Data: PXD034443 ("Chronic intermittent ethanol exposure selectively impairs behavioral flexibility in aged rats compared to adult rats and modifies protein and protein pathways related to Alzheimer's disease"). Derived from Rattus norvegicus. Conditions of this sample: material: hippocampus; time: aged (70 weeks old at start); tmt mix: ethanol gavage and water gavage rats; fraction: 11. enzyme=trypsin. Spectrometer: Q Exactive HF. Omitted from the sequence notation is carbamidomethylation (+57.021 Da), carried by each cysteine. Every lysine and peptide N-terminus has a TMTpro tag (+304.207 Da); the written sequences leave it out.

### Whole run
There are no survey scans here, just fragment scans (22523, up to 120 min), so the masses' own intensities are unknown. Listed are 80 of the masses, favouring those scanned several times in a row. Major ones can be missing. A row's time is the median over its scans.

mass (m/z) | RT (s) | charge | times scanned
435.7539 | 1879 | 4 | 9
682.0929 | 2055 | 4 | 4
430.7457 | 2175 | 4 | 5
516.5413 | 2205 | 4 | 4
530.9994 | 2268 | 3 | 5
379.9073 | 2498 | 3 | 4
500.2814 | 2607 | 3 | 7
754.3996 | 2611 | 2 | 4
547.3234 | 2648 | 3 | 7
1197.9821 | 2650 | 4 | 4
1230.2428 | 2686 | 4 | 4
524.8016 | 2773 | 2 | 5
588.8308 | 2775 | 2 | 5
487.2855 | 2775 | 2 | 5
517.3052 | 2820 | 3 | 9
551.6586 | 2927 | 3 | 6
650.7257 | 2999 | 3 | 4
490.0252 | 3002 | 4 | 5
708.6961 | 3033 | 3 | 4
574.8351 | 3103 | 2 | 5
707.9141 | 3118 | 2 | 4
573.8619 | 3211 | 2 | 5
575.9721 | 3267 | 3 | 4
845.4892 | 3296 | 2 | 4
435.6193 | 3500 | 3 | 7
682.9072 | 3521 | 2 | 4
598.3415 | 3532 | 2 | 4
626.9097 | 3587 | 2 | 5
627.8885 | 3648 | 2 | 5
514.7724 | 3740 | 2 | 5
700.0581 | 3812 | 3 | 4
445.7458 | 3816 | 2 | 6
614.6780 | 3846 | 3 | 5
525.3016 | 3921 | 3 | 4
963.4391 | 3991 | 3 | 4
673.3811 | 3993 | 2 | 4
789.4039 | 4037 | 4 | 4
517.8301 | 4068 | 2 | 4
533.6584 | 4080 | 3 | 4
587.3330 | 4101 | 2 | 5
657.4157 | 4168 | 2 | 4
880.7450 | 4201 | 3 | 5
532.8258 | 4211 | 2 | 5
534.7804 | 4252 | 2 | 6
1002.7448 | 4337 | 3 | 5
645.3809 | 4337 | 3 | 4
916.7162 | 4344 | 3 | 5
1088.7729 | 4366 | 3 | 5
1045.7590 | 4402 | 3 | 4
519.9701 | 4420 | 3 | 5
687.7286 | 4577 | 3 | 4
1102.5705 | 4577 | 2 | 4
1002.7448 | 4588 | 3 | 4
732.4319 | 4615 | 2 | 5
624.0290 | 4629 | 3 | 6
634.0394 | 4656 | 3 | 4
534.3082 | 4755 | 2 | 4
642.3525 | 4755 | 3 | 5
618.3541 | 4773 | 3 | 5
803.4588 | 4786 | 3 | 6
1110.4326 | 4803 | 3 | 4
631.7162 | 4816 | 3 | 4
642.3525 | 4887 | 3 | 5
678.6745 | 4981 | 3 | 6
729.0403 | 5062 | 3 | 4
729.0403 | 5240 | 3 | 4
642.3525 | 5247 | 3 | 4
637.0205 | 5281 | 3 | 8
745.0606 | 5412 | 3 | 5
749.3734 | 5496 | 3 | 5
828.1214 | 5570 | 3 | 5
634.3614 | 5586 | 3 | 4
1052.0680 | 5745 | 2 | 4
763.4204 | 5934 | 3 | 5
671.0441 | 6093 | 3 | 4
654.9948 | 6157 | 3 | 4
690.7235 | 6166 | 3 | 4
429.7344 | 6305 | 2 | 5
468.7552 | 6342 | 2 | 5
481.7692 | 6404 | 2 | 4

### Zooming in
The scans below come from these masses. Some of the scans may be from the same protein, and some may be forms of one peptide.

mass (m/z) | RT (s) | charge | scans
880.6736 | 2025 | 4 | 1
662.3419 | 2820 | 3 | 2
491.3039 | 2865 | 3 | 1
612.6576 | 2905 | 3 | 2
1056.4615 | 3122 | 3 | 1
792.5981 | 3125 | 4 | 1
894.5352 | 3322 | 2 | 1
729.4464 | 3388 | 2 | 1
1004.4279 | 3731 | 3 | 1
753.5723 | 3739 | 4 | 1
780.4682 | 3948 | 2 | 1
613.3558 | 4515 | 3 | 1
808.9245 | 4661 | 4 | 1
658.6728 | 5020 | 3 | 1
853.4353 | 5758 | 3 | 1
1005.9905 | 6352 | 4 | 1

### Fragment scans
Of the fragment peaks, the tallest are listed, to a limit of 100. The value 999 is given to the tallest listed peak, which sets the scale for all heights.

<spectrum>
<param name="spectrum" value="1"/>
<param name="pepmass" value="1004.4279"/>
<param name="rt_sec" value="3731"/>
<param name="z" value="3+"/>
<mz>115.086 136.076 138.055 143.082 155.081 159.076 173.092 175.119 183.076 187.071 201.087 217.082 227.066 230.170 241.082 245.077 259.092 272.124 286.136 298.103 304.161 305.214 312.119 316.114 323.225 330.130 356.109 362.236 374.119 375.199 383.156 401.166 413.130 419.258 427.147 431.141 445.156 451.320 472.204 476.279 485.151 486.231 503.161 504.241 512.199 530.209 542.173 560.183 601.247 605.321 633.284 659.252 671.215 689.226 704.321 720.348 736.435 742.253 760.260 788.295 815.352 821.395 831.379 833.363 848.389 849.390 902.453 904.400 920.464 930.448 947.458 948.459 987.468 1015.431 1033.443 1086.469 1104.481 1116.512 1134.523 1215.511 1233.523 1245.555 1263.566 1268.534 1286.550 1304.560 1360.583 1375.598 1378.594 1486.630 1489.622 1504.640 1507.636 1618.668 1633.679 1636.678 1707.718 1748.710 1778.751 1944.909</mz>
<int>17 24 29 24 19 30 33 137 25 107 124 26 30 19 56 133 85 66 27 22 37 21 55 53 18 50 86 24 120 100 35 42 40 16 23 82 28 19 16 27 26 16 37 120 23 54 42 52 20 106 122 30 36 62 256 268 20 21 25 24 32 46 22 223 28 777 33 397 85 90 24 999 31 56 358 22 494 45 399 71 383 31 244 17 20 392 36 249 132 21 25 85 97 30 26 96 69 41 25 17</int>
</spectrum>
Sequence: GGGEDEVGEEDEEAAEAEAEAEEAER - 0.99
Peak labels: y1 (175.119); y2 (304.161); y3 (375.199); y4 (504.241); y5 (633.284); y6 (704.321); y7 (833.363); y8 (904.400); y9 (1033.443); y10 (1104.481); y11 (1233.523); y12 (1304.560); y13 (1375.598); y14 (1504.640); y15 (1633.679); y16 (1748.710); b1 (362.236); b2 (419.258); b3 (476.279); b4 (605.321); b5 (720.348); b6 (849.390); b7 (948.459); b9 (1134.523); b10 (1263.566); b11 (1378.594); b12 (1507.636); b13 (1636.678); b14 (1707.718); b15 (1778.751); y4-H2O (486.231); y7-H2O (815.352); y9-H2O (1015.431); y10-H2O (1086.469); y11-H2O (1215.511); y12-H2O (1286.550); y14-H2O (1486.630); b6-H2O (831.379); b7-H2O (930.448); b8-H2O (987.468); b9-H2O (1116.512); b10-H2O (1245.555); b11-H2O (1360.583); b12-H2O (1489.622); b13-H2O (1618.668); a6 (821.395); a7 (920.464); int. AA-CO (115.086); int. AA (143.082); int. GE-CO (159.076); int. EA-CO (173.092); int. EA-H2O (183.076); int. GE (187.071); int. EA (201.087); int. ED-CO (217.082); int. ED-H2O (227.066); int. EE-H2O (241.082); int. ED (245.077); int. EE (259.092); int. EAA (272.124); int. GEE-H2O (298.103); int. EEA-H2O (312.119); int. GEE (316.114); int. EEA (330.130); int. EDE-H2O (356.109); int. EDE (374.119); int. DEVG (401.166); int. GEDE (431.141); int. DEEA (445.156); int. EEDE (503.161); intact tag (305.214)

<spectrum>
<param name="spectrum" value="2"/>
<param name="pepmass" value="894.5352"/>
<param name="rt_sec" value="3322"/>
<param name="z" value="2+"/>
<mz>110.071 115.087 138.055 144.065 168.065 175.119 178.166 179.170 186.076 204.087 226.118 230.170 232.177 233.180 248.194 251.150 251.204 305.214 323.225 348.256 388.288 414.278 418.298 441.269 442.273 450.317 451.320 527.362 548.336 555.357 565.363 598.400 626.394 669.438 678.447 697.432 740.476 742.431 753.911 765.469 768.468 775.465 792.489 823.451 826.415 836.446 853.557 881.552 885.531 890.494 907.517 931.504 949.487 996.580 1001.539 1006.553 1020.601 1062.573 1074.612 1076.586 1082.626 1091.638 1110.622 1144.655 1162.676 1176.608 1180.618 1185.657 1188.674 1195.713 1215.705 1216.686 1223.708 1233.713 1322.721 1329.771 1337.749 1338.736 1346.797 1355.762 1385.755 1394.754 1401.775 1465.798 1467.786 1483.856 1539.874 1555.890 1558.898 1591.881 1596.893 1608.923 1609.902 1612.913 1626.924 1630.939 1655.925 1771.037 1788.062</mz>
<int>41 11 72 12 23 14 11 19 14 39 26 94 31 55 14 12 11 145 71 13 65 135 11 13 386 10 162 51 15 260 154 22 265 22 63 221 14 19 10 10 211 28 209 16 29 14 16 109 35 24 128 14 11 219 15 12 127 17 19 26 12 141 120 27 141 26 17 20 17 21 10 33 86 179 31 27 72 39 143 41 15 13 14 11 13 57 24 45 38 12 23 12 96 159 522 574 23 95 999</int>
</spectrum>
Sequence: HLAAALDNLNK - 0.99
Peak labels: y1 (451.320); y2 (565.363); y3 (678.447); y4 (792.489); y5 (907.517); y6 (1020.601); y7 (1091.638); y8 (1162.676); y9 (1233.713); y10 (1346.797); b1 (442.273); b2 (555.357); b3 (626.394); b4 (697.432); b5 (768.468); b6 (881.552); b7 (996.580); b8 (1110.622); b9 (1223.708); b10 (1337.749); y2-NH3 (548.336); y4-NH3 (775.465); y5-NH3 (890.494); y7-NH3 (1074.612); y8-H2O (1144.655); y9-H2O (1215.705); y9-NH3 (1216.686); y10-NH3 (1329.771); a1 (414.278); a2 (527.362); a3 (598.400); a4 (669.438); a5 (740.476); a6 (853.557); a8 (1082.626); a9 (1195.713); precursor-H2O++ (885.531); precursor (1788.062); H immonium (110.071); intact tag (305.214)

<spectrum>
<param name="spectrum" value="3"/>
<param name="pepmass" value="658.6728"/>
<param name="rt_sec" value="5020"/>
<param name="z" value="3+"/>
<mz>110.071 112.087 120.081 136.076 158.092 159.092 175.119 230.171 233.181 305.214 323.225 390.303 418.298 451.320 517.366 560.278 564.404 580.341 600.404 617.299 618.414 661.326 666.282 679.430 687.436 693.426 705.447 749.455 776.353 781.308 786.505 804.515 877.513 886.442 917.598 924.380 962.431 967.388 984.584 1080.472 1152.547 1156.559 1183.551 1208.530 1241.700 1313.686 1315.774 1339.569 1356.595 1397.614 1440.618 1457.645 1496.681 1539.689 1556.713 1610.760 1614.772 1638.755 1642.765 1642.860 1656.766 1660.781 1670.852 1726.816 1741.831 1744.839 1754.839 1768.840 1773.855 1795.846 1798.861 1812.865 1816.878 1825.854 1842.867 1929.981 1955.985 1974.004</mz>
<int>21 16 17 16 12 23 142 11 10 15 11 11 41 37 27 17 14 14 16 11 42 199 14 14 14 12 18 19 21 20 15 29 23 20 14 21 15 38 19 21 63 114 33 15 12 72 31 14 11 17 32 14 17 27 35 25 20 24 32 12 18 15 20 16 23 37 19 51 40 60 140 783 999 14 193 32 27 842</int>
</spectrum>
Sequence: unassigned

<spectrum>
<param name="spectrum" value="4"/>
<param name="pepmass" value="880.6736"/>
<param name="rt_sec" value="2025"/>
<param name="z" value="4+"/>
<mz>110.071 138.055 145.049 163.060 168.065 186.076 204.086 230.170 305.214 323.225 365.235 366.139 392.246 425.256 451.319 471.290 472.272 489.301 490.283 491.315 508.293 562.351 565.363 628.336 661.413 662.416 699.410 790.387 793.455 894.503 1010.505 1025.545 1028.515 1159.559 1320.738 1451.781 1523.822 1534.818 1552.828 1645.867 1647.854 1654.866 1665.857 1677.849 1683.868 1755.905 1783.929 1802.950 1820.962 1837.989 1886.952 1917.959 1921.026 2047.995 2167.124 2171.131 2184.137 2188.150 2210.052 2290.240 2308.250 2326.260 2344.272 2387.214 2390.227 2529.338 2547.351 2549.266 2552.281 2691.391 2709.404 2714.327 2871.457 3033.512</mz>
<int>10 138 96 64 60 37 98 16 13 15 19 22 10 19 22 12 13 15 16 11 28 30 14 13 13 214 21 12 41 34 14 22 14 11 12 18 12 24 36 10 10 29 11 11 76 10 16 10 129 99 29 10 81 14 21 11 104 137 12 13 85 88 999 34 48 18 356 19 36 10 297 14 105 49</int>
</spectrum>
Sequence: no confident match

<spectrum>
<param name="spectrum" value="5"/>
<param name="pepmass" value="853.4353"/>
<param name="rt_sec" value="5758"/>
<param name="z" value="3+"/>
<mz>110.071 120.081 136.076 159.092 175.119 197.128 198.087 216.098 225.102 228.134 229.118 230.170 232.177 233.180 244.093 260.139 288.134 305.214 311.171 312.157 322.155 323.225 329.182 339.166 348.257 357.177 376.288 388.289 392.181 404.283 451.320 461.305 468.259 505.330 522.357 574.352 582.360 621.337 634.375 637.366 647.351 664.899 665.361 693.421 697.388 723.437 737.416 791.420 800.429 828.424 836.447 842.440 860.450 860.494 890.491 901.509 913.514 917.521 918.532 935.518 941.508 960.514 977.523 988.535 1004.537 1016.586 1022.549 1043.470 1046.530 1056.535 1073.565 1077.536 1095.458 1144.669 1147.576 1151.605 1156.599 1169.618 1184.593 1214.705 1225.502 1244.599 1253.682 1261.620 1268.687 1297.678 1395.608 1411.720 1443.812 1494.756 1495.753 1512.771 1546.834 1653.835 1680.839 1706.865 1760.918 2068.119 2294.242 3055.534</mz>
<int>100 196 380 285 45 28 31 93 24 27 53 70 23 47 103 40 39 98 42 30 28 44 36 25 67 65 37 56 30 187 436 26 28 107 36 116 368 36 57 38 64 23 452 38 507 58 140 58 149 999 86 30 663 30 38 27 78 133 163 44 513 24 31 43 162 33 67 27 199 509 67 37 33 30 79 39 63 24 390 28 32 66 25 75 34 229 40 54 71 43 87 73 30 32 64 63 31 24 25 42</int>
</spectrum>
Sequence: VTCYIDQLNTWYDMK - 0.99
Peak labels: y1 (451.320); y2 (582.360); y3 (697.388); y4 (860.450); y5 (1046.530); y6 (1147.576); y7 (1261.620); b1 (404.283); b2 (505.330); b3 (665.361); b4 (828.424); b5 (941.508); b6 (1056.535); b7 (1184.593); b8 (1297.678); b9 (1411.720); b10 (1512.771); y4-H2O (842.440); y7-NH3 (1244.599); b3-H2O (647.351); b10-H2O (1494.756); b10-NH3 (1495.753); b11-H2O (1680.839); a1 (376.288); a3 (637.366); a4 (800.429); a5 (913.514); a7 (1156.599); int. NT-H2O (198.087); int. NT (216.098); int. LN (228.134); int. ID (229.118); int. DQ (244.093); int. TW-CO (260.139); int. TW (288.134); int. LNT-H2O (311.171); int. LNT (329.182); int. IDQ (357.177); int. YID (392.181); Y immonium (136.076); W immonium (159.092); intact tag (305.214)

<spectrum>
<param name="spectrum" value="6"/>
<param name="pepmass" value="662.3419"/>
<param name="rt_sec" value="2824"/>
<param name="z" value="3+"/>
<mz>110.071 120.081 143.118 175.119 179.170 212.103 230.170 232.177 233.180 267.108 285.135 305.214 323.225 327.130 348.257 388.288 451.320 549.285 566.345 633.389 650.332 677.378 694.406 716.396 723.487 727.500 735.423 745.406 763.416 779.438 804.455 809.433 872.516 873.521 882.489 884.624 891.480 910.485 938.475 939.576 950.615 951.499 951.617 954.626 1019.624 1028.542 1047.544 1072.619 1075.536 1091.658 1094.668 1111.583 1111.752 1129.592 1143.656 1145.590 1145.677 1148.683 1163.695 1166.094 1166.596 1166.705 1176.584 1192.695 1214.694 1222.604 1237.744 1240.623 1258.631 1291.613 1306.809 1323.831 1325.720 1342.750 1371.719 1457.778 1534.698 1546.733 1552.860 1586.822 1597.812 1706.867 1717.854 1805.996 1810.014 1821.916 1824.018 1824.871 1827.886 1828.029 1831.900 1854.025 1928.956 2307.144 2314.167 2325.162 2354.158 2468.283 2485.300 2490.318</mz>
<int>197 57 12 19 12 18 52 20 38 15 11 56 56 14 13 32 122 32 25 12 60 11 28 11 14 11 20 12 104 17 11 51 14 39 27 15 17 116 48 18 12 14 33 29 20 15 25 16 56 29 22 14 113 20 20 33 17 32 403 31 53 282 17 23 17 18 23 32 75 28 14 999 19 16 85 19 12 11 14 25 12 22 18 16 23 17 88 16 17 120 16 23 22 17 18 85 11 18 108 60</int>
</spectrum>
Sequence: EDTLFHEDQDK - 0.99
Peak labels: y1 (451.320); y2 (566.345); y3 (694.406); y4 (809.433); y5 (938.475); y6 (1075.536); y7 (1222.604); b2 (549.285); b3 (650.332); b4 (763.416); b5 (910.485); b6 (1047.544); b7 (1176.584); b8 (1291.613); b10 (1534.698); y3-NH3 (677.378); b4-H2O (745.406); a4 (735.423); a5 (882.489); H immonium (110.071); F immonium (120.081); intact tag (305.214)

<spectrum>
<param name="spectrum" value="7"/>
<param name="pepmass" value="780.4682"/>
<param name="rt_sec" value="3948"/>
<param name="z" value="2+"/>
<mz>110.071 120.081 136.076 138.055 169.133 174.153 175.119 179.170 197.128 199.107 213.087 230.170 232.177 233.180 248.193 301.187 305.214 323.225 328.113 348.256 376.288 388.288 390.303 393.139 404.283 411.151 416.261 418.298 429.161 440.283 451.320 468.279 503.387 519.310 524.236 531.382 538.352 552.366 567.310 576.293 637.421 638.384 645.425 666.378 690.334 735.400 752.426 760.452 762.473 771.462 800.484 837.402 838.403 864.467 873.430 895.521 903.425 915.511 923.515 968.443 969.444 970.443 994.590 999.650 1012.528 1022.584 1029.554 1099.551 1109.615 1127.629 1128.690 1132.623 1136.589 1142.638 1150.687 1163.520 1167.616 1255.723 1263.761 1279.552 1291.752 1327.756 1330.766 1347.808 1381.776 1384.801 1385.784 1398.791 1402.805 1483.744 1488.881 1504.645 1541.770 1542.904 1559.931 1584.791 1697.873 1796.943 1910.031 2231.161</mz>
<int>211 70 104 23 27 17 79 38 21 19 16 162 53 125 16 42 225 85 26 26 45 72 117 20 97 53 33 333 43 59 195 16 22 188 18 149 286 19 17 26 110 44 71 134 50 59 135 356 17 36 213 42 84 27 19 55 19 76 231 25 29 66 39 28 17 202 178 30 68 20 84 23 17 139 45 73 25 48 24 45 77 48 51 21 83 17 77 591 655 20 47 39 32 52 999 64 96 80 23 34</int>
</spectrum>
Sequence: LINDYVSK - 0.99
Peak labels: y1 (451.320); y2 (538.352); y3 (637.421); y4 (800.484); y5 (915.511); y6 (1029.554); y7 (1142.638); b1 (418.298); b2 (531.382); b3 (645.425); b4 (760.452); b5 (923.515); b6 (1022.584); b7 (1109.615); y6-NH3 (1012.528); a1 (390.303); a2 (503.387); a5 (895.521); a6 (994.590); precursor-H2O++ (771.462); precursor (1559.931); int. NDY (393.139); Y immonium (136.076); intact tag (305.214)

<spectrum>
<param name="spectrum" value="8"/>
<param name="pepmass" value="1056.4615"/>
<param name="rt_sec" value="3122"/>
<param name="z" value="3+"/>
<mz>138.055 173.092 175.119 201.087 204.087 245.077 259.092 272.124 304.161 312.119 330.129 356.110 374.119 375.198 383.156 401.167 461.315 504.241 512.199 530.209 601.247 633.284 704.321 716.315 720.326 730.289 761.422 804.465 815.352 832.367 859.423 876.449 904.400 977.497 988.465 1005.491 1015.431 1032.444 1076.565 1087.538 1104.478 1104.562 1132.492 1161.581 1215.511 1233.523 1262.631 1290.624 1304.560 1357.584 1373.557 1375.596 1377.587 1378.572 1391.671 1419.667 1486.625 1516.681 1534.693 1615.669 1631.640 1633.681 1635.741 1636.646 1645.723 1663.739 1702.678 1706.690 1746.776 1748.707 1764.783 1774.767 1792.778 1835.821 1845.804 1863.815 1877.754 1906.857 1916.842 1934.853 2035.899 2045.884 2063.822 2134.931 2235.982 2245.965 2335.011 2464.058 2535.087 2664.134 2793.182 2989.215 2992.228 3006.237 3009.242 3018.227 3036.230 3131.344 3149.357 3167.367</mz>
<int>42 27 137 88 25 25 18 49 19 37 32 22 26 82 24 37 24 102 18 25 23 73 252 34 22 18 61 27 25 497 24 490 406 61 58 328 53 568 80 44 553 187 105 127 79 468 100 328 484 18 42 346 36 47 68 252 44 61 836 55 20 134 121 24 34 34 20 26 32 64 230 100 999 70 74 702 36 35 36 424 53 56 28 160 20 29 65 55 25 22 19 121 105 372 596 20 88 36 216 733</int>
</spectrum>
Relative to scan 1, this peptide measures about 156.10 Da heavier. The peaks in common include that scan's y6, y8, y10, y11, y12, y13, y15 and y16. Shifted by that mass: that scan's b4 to 761.422 (b5 here), b5 to 876.449 (b6 here), b6 to 1005.491 (b7 here), b7 to 1104.562 (b8 here), b9 to 1290.624 (b10 here).
Sequence: RGGGEDEVGEEDEEAAEAEAEAEEAER - 0.99
Peak labels: y1 (175.119); y2 (304.161); y3 (375.198); y4 (504.241); y5 (633.284); y6 (704.321); y8 (904.400); y10 (1104.478); y11 (1233.523); y12 (1304.560); y13 (1375.596); y15 (1633.681); y16 (1748.707); y17 (1877.754); y19 (2063.822); b1 (461.315); b5 (761.422); b6 (876.449); b7 (1005.491); b8 (1104.562); b9 (1161.581); b10 (1290.624); b11 (1419.667); b12 (1534.693); b13 (1663.739); b13++ (832.367); b14 (1792.778); b15 (1863.815); b16 (1934.853); b17++ (1032.444); b18 (2134.931); b19++ (1132.492); b20 (2335.011); b21 (2464.058); b22 (2535.087); b23 (2664.134); b24 (2793.182); y7-H2O (815.352); y9-H2O (1015.431); y11-H2O (1215.511); y13-H2O (1357.584); y14-H2O (1486.625); y15-H2O (1615.669); b6-NH3 (859.423); b7-NH3 (988.465); b8-NH3 (1087.538); b12-H2O (1516.681); b13-H2O (1645.723); b14-H2O (1774.767); b15-H2O (1845.804); b16-H2O (1916.842); b17-H2O (2045.884); b19-H2O (2245.965); a7 (977.497); a8 (1076.565); a10 (1262.631); a11 (1391.671); a13 (1635.741); a14 (1764.783); a15 (1835.821); a16 (1906.857); precursor (3167.367); int. EA-CO (173.092); int. EA (201.087); int. ED (245.077); int. EE (259.092); int. EAA (272.124); int. EEA-H2O (312.119); int. EEA (330.129); int. EDE-H2O (356.110); int. EDE (374.119); int. DEVG (401.167)

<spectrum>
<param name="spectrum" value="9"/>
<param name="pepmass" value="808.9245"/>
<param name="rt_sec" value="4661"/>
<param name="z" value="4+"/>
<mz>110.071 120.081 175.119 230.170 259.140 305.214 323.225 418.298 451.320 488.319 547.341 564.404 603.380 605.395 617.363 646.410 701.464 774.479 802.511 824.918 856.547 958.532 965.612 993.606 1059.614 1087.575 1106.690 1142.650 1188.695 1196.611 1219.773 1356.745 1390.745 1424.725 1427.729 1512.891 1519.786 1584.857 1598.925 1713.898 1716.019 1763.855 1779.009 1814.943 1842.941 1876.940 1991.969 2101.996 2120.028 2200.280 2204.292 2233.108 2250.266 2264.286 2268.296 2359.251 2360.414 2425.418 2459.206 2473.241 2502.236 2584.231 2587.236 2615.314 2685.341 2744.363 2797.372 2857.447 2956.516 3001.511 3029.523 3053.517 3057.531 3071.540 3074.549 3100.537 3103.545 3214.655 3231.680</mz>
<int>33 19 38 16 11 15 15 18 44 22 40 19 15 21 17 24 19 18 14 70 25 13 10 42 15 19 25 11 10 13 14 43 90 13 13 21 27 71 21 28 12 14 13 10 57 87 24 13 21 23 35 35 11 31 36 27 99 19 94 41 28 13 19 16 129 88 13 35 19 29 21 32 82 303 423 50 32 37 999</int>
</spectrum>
Sequence: LEARPELQDLDEEFRENNIEIVTR - 0.99
Peak labels: y1 (175.119); y4 (488.319); y5 (617.363); y8 (958.532); y9 (1087.575); y11 (1390.745); y12 (1519.786); y13++ (824.918); y14 (1763.855); y15 (1876.940); y16 (1991.969); y17 (2120.028); y18 (2233.108); y20 (2459.206); y21 (2615.314); b1 (418.298); b2 (547.341); b4 (774.479); b9 (1356.745); b11 (1584.857); b12 (1713.898); b13 (1842.941); y2-NH3 (259.140); y23-H2O (2797.372); a13 (1814.943); F immonium (120.081); intact tag (305.214)

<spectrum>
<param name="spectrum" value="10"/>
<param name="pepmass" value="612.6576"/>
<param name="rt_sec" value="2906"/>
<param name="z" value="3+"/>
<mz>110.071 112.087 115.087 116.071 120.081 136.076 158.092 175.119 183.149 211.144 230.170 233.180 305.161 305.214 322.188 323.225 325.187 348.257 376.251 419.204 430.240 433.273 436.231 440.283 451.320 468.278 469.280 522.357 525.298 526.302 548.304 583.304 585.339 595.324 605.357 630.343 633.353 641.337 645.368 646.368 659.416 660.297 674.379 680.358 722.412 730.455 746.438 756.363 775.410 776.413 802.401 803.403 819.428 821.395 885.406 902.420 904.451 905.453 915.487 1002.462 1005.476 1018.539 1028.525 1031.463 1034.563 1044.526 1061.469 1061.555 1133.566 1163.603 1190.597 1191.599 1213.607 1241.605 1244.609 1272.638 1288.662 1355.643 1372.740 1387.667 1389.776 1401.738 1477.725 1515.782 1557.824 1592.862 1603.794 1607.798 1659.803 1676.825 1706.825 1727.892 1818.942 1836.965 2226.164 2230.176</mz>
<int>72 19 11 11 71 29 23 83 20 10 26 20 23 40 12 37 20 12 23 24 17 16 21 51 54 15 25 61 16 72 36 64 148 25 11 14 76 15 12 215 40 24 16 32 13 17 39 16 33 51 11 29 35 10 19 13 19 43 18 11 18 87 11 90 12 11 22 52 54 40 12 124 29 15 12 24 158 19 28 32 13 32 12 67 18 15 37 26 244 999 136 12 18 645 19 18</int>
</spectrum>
Sequence: QDRDLEEPINFR - 0.99
Peak labels: y1 (175.119); y2 (322.188); y3 (436.231); y5 (646.368); y6 (775.410); y7 (904.451); y10 (1288.662); b1 (433.273); b2 (548.304); b4 (819.428); b6 (1061.555); b7 (1190.597); y1-NH3 (158.092); y2-NH3 (305.161); y3-NH3 (419.204); b4-NH3 (802.401); b5-NH3 (915.487); b6-NH3 (1044.526); R-NH3 immonium (112.087); F immonium (120.081); intact tag (305.214)

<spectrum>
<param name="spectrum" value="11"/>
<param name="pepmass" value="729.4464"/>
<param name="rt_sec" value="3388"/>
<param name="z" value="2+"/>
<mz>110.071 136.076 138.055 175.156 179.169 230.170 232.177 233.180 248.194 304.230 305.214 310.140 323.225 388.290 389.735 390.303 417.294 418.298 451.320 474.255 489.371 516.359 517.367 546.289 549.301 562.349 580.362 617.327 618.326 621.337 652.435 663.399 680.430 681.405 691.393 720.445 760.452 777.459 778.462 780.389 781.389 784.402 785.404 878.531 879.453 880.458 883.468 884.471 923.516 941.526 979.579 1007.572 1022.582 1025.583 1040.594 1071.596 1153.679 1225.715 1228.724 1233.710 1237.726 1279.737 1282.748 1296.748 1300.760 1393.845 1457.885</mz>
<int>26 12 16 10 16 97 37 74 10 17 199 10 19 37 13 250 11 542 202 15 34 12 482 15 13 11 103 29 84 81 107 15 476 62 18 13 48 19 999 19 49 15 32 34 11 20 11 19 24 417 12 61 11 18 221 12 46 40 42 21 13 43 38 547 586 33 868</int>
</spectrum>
Sequence: IVYPTEK - 0.99
Peak labels: y1 (451.320); y2 (580.362); y3 (681.405); y4 (778.462); y4++ (389.735); y5 (941.526); y6 (1040.594); b1 (418.298); b2 (517.367); b3 (680.430); b5 (878.531); b6 (1007.572); y2-H2O (562.349); y3-H2O (663.399); y4-H2O (760.452); y5-H2O (923.516); y6-H2O (1022.582); a1 (390.303); a2 (489.371); a3 (652.435); a6 (979.579); precursor-H2O++ (720.445); precursor (1457.885); Y immonium (136.076); intact tag (305.214)

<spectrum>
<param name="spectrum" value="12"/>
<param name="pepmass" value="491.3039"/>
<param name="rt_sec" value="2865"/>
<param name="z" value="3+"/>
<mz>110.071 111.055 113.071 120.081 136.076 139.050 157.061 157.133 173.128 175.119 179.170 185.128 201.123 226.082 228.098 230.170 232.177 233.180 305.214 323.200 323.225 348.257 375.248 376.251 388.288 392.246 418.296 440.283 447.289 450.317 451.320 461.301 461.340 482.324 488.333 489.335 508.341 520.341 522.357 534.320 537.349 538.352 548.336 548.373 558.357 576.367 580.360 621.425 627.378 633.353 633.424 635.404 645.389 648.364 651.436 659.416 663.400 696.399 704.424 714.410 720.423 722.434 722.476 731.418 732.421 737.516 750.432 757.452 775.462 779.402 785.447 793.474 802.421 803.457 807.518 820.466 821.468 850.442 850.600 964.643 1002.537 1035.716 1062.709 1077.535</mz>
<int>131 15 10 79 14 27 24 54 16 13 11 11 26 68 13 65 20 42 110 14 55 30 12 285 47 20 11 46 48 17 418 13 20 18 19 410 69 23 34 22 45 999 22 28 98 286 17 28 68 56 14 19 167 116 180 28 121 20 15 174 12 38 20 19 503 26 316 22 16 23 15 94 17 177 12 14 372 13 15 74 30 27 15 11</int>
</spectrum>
Sequence: AISSSAISK - 0.99
Peak labels: y1 (451.320); y2 (538.352); y3 (651.436); y4 (722.476); b1 (376.251); b2 (489.335); b3 (576.367); b4 (663.400); b5 (750.432); b6 (821.468); y2-H2O (520.341); y3-H2O (633.424); b3-H2O (558.357); b4-H2O (645.389); b5-H2O (732.421); b6-H2O (803.457); a1 (348.257); a2 (461.340); a3 (548.373); a4 (635.404); a5 (722.434); a6 (793.474); int. AI-CO (157.133); int. IS-CO (173.128); int. AI (185.128); int. IS (201.123); intact tag (305.214)

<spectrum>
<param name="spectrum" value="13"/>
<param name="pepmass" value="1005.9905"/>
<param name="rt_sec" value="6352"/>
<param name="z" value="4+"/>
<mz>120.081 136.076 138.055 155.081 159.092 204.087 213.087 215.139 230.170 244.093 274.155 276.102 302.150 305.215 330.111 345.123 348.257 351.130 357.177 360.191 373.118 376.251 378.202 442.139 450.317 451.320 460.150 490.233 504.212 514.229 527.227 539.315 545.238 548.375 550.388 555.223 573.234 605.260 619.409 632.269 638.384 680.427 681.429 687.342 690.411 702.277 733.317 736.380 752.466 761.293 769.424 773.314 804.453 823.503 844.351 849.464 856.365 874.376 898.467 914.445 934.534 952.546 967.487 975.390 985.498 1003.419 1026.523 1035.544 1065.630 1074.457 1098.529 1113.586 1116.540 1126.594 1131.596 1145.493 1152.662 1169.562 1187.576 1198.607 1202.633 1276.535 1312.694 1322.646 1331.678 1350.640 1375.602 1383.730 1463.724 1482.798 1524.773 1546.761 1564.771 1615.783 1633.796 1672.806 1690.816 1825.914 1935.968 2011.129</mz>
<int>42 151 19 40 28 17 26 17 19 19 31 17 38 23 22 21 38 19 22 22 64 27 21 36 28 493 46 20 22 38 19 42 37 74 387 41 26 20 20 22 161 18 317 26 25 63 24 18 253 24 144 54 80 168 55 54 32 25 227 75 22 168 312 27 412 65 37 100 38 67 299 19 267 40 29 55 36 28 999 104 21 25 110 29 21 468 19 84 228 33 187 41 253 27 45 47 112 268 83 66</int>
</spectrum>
Sequence: AYVMESMAYLTSGMLDQPGFPDCSIEAAMVK - 0.99
Peak labels: y1 (451.320); y2 (550.388); y3 (681.429); y4 (752.466); y5 (823.503); y6 (952.546); y7 (1065.630); y8 (1152.662); y9 (1312.694); y11 (1524.773); y14 (1825.914); b1 (376.251); b2 (539.315); b3 (638.384); b4 (769.424); b5 (898.467); b6 (985.498); b7 (1116.540); b8 (1187.576); b9 (1350.640); b10 (1463.724); b11 (1564.771); y6-H2O (934.534); y15-H2O (1935.968); b6-H2O (967.487); b7-H2O (1098.529); b8-H2O (1169.562); b11-H2O (1546.761); b12-H2O (1633.796); b13-H2O (1690.816); a1 (348.257); a9 (1322.646); int. PG (155.081); int. PD (213.087); int. LT (215.139); int. DQ (244.093); int. SGM (276.102); int. PGF (302.150); int. LDQ (357.177); int. YLT-H2O (360.191); int. PDC (373.118); int. YLT (378.202); int. PDCS (460.150); int. PGFPD (514.229); int. PDCSI (573.234); int. PDCSIE (702.277); F immonium (120.081); Y immonium (136.076); intact tag (305.215)

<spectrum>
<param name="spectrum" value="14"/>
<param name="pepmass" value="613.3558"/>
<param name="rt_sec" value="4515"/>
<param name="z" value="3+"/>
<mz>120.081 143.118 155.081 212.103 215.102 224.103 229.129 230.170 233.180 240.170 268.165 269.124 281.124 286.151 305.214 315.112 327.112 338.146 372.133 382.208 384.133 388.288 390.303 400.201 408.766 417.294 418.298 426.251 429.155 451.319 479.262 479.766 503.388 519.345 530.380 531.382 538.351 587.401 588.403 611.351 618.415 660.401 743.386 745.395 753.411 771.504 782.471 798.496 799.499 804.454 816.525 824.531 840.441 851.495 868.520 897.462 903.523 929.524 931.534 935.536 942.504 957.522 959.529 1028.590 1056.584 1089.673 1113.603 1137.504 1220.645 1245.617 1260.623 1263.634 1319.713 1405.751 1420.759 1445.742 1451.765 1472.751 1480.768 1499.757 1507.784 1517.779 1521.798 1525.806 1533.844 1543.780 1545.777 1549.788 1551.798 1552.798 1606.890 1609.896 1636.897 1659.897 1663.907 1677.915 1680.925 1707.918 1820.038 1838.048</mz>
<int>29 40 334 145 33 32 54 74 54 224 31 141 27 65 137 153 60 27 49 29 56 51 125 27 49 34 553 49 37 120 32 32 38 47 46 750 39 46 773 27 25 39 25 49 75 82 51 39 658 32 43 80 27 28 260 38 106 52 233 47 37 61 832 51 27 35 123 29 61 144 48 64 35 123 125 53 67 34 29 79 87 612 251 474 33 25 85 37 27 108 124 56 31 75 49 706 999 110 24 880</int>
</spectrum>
Sequence: ITVTSEVPFSK and a sodium ion in place of a proton (+21.982 Da), position not fixed by the fragments - 0.40
Peak labels: y1 (451.319); y2 (538.351); y4 (782.471); y8 (1220.645); y9 (1319.713); y10 (1420.759); b1 (418.298); b2 (519.345); b3 (618.415); b6 (957.522); b7 (1056.584); a1 (390.303); a6 (929.524); a7 (1028.590); precursor (1838.048); F immonium (120.081); intact tag (305.214)

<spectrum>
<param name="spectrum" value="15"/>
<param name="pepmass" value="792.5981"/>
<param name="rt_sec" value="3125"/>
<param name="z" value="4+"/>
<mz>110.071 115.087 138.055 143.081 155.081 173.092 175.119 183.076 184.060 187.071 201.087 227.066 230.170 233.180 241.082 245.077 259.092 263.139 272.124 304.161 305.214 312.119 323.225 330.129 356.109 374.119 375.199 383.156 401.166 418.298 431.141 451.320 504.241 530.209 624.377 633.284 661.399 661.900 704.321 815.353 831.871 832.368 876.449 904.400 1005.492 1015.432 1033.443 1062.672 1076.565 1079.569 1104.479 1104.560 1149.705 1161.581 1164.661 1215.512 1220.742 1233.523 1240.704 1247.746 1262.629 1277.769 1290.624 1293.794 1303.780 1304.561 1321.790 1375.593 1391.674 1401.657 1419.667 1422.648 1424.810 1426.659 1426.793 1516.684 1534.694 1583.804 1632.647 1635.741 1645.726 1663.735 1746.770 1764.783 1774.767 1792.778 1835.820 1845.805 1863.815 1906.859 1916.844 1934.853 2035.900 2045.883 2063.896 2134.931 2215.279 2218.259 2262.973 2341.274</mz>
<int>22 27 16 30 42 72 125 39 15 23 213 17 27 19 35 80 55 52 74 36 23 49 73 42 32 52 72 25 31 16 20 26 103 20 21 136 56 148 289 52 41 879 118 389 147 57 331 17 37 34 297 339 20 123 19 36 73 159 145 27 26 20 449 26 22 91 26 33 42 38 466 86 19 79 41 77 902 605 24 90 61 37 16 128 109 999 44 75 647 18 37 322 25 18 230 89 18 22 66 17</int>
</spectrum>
The same neutral mass as scan 8, at another charge and at about the same time. The peaks in common include scan 8's y4, y5, y6, y8, y10, y11, y12 and y13.
Sequence: RGGGEDEVGEEDEEAAEAEAEAEEAER - 0.99
Peak labels: y1 (175.119); y2 (304.161); y3 (375.199); y4 (504.241); y5 (633.284); y6 (704.321); y8 (904.400); y9 (1033.443); y10 (1104.479); y11 (1233.523); y12 (1304.561); y13 (1375.593); b6 (876.449); b7 (1005.492); b8 (1104.560); b9 (1161.581); b10 (1290.624); b11 (1419.667); b12 (1534.694); b13 (1663.735); b13++ (832.368); b14 (1792.778); b15 (1863.815); b16 (1934.853); b17 (2063.896); b18 (2134.931); y7-H2O (815.353); y9-H2O (1015.432); y11-H2O (1215.512); b11-H2O (1401.657); b12-H2O (1516.684); b13-H2O (1645.726); b14-H2O (1774.767); b15-H2O (1845.805); b16-H2O (1916.844); b17-H2O (2045.883); a8 (1076.565); a10 (1262.629); a11 (1391.674); a13 (1635.741); a14 (1764.783); a15 (1835.820); a16 (1906.859); a17 (2035.900); int. AA-CO (115.087); int. AA (143.081); int. EA-CO (173.092); int. EA-H2O (183.076); int. GE (187.071); int. EA (201.087); int. ED-H2O (227.066); int. EE-H2O (241.082); int. ED (245.077); int. EE (259.092); int. EAA (272.124); int. EEA-H2O (312.119); int. EEA (330.129); int. EDE-H2O (356.109); int. EDE (374.119); int. DEVG (401.166); int. GEDE (431.141); intact tag (305.214)

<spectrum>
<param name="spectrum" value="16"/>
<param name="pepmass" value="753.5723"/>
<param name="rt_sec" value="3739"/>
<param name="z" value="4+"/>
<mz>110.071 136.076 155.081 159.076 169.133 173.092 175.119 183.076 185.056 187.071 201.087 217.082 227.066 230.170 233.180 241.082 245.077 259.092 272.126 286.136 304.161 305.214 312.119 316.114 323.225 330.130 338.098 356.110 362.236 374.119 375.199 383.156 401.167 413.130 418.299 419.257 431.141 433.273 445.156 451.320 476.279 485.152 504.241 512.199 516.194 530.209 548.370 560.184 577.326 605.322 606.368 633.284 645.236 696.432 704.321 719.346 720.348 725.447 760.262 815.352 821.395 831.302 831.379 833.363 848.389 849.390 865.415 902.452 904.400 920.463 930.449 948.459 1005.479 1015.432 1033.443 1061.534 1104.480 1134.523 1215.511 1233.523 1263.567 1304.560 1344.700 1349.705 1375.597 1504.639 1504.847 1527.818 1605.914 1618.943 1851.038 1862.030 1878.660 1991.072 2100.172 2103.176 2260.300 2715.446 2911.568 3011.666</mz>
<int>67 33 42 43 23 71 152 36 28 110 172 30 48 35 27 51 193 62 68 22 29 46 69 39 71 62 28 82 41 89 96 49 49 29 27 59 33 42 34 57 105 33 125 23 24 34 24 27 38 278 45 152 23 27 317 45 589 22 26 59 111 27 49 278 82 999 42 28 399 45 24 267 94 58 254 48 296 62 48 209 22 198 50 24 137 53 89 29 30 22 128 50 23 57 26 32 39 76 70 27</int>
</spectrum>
Same neutral mass as scan 1, at another charge and at about the same time. Shared peaks include that scan's y7, y8, y9, y10, y11, y12, y13 and y14.
Sequence: GGGEDEVGEEDEEAAEAEAEAEEAER - 0.99
Peak labels: y1 (175.119); y2 (304.161); y3 (375.199); y4 (504.241); y5 (633.284); y6 (704.321); y7 (833.363); y8 (904.400); y9 (1033.443); y10 (1104.480); y11 (1233.523); y12 (1304.560); y13 (1375.597); y14 (1504.639); b1 (362.236); b2 (419.257); b3 (476.279); b4 (605.322); b5 (720.348); b6 (849.390); b7 (948.459); b8 (1005.479); b9 (1134.523); b10 (1263.567); y7-H2O (815.352); y9-H2O (1015.432); y11-H2O (1215.511); b6-H2O (831.379); b7-H2O (930.449); a4 (577.326); a6 (821.395); a7 (920.463); int. GE-CO (159.076); int. EA-CO (173.092); int. EA-H2O (183.076); int. GE (187.071); int. EA (201.087); int. ED-CO (217.082); int. ED-H2O (227.066); int. EE-H2O (241.082); int. ED (245.077); int. EE (259.092); int. EAA (272.126); int. EEA-H2O (312.119); int. GEE (316.114); int. EEA (330.130); int. EDE-H2O (356.110); int. EDE (374.119); int. DEVG (401.167); int. GEDE (431.141); int. DEEA (445.156); intact tag (305.214)

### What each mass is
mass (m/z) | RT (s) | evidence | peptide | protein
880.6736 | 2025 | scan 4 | unassigned | -
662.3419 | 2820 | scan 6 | EDTLFHEDQDK | Serpina3n
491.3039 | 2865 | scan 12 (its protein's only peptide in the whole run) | AISSSAISK | Cpsf7 (rests on one peptide)
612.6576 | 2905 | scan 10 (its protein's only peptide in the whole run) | QDRDLEEPINFR | Il1rap (rests on one peptide)
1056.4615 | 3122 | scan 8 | RGGGEDEVGEEDEEAAEAEAEAEEAER | Vgf
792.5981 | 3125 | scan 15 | RGGGEDEVGEEDEEAAEAEAEAEEAER | Vgf
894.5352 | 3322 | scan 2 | HLAAALDNLNK | Washc5
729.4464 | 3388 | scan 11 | IVYPTEK | Lasp1
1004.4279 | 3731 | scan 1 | GGGEDEVGEEDEEAAEAEAEAEEAER | Vgf
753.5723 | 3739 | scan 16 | GGGEDEVGEEDEEAAEAEAEAEEAER | Vgf
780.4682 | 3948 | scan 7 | LINDYVSK | Serpina3n
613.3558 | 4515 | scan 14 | ITVTSEVPFSK plus a sodium ion in place of a proton (+21.982 Da), site not determined (only a guess) | Large ribosomal subunit protein eL22 (A6IAZ5), if the peptide is right
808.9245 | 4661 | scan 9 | LEARPELQDLDEEFRENNIEIVTR | Washc5
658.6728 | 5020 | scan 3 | unassigned | -
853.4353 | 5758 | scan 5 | VTCYIDQLNTWYDMK | Washc5
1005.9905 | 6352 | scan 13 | AYVMESMAYLTSGMLDQPGFPDCSIEAAMVK | Acad9

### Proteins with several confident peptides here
- Scans 1, 8, 15 and 16: 2 peptides of Neurosecretory protein VGF (Vgf, P20156). These scans cover residues 374-400 of its 617 residues.
- Scans 2, 5 and 9: 3 peptides of WASH complex subunit 5 (Washc5, A0A8I6AFP0). These scans cover residues 71-94, 836-850 and 975-985 of its 1161 residues.
- Scans 6 and 7: 2 peptides of Serine protease inhibitor A3N (Serpina3n, P09006). These scans cover residues 28-38 and 177-184 of its 418 residues.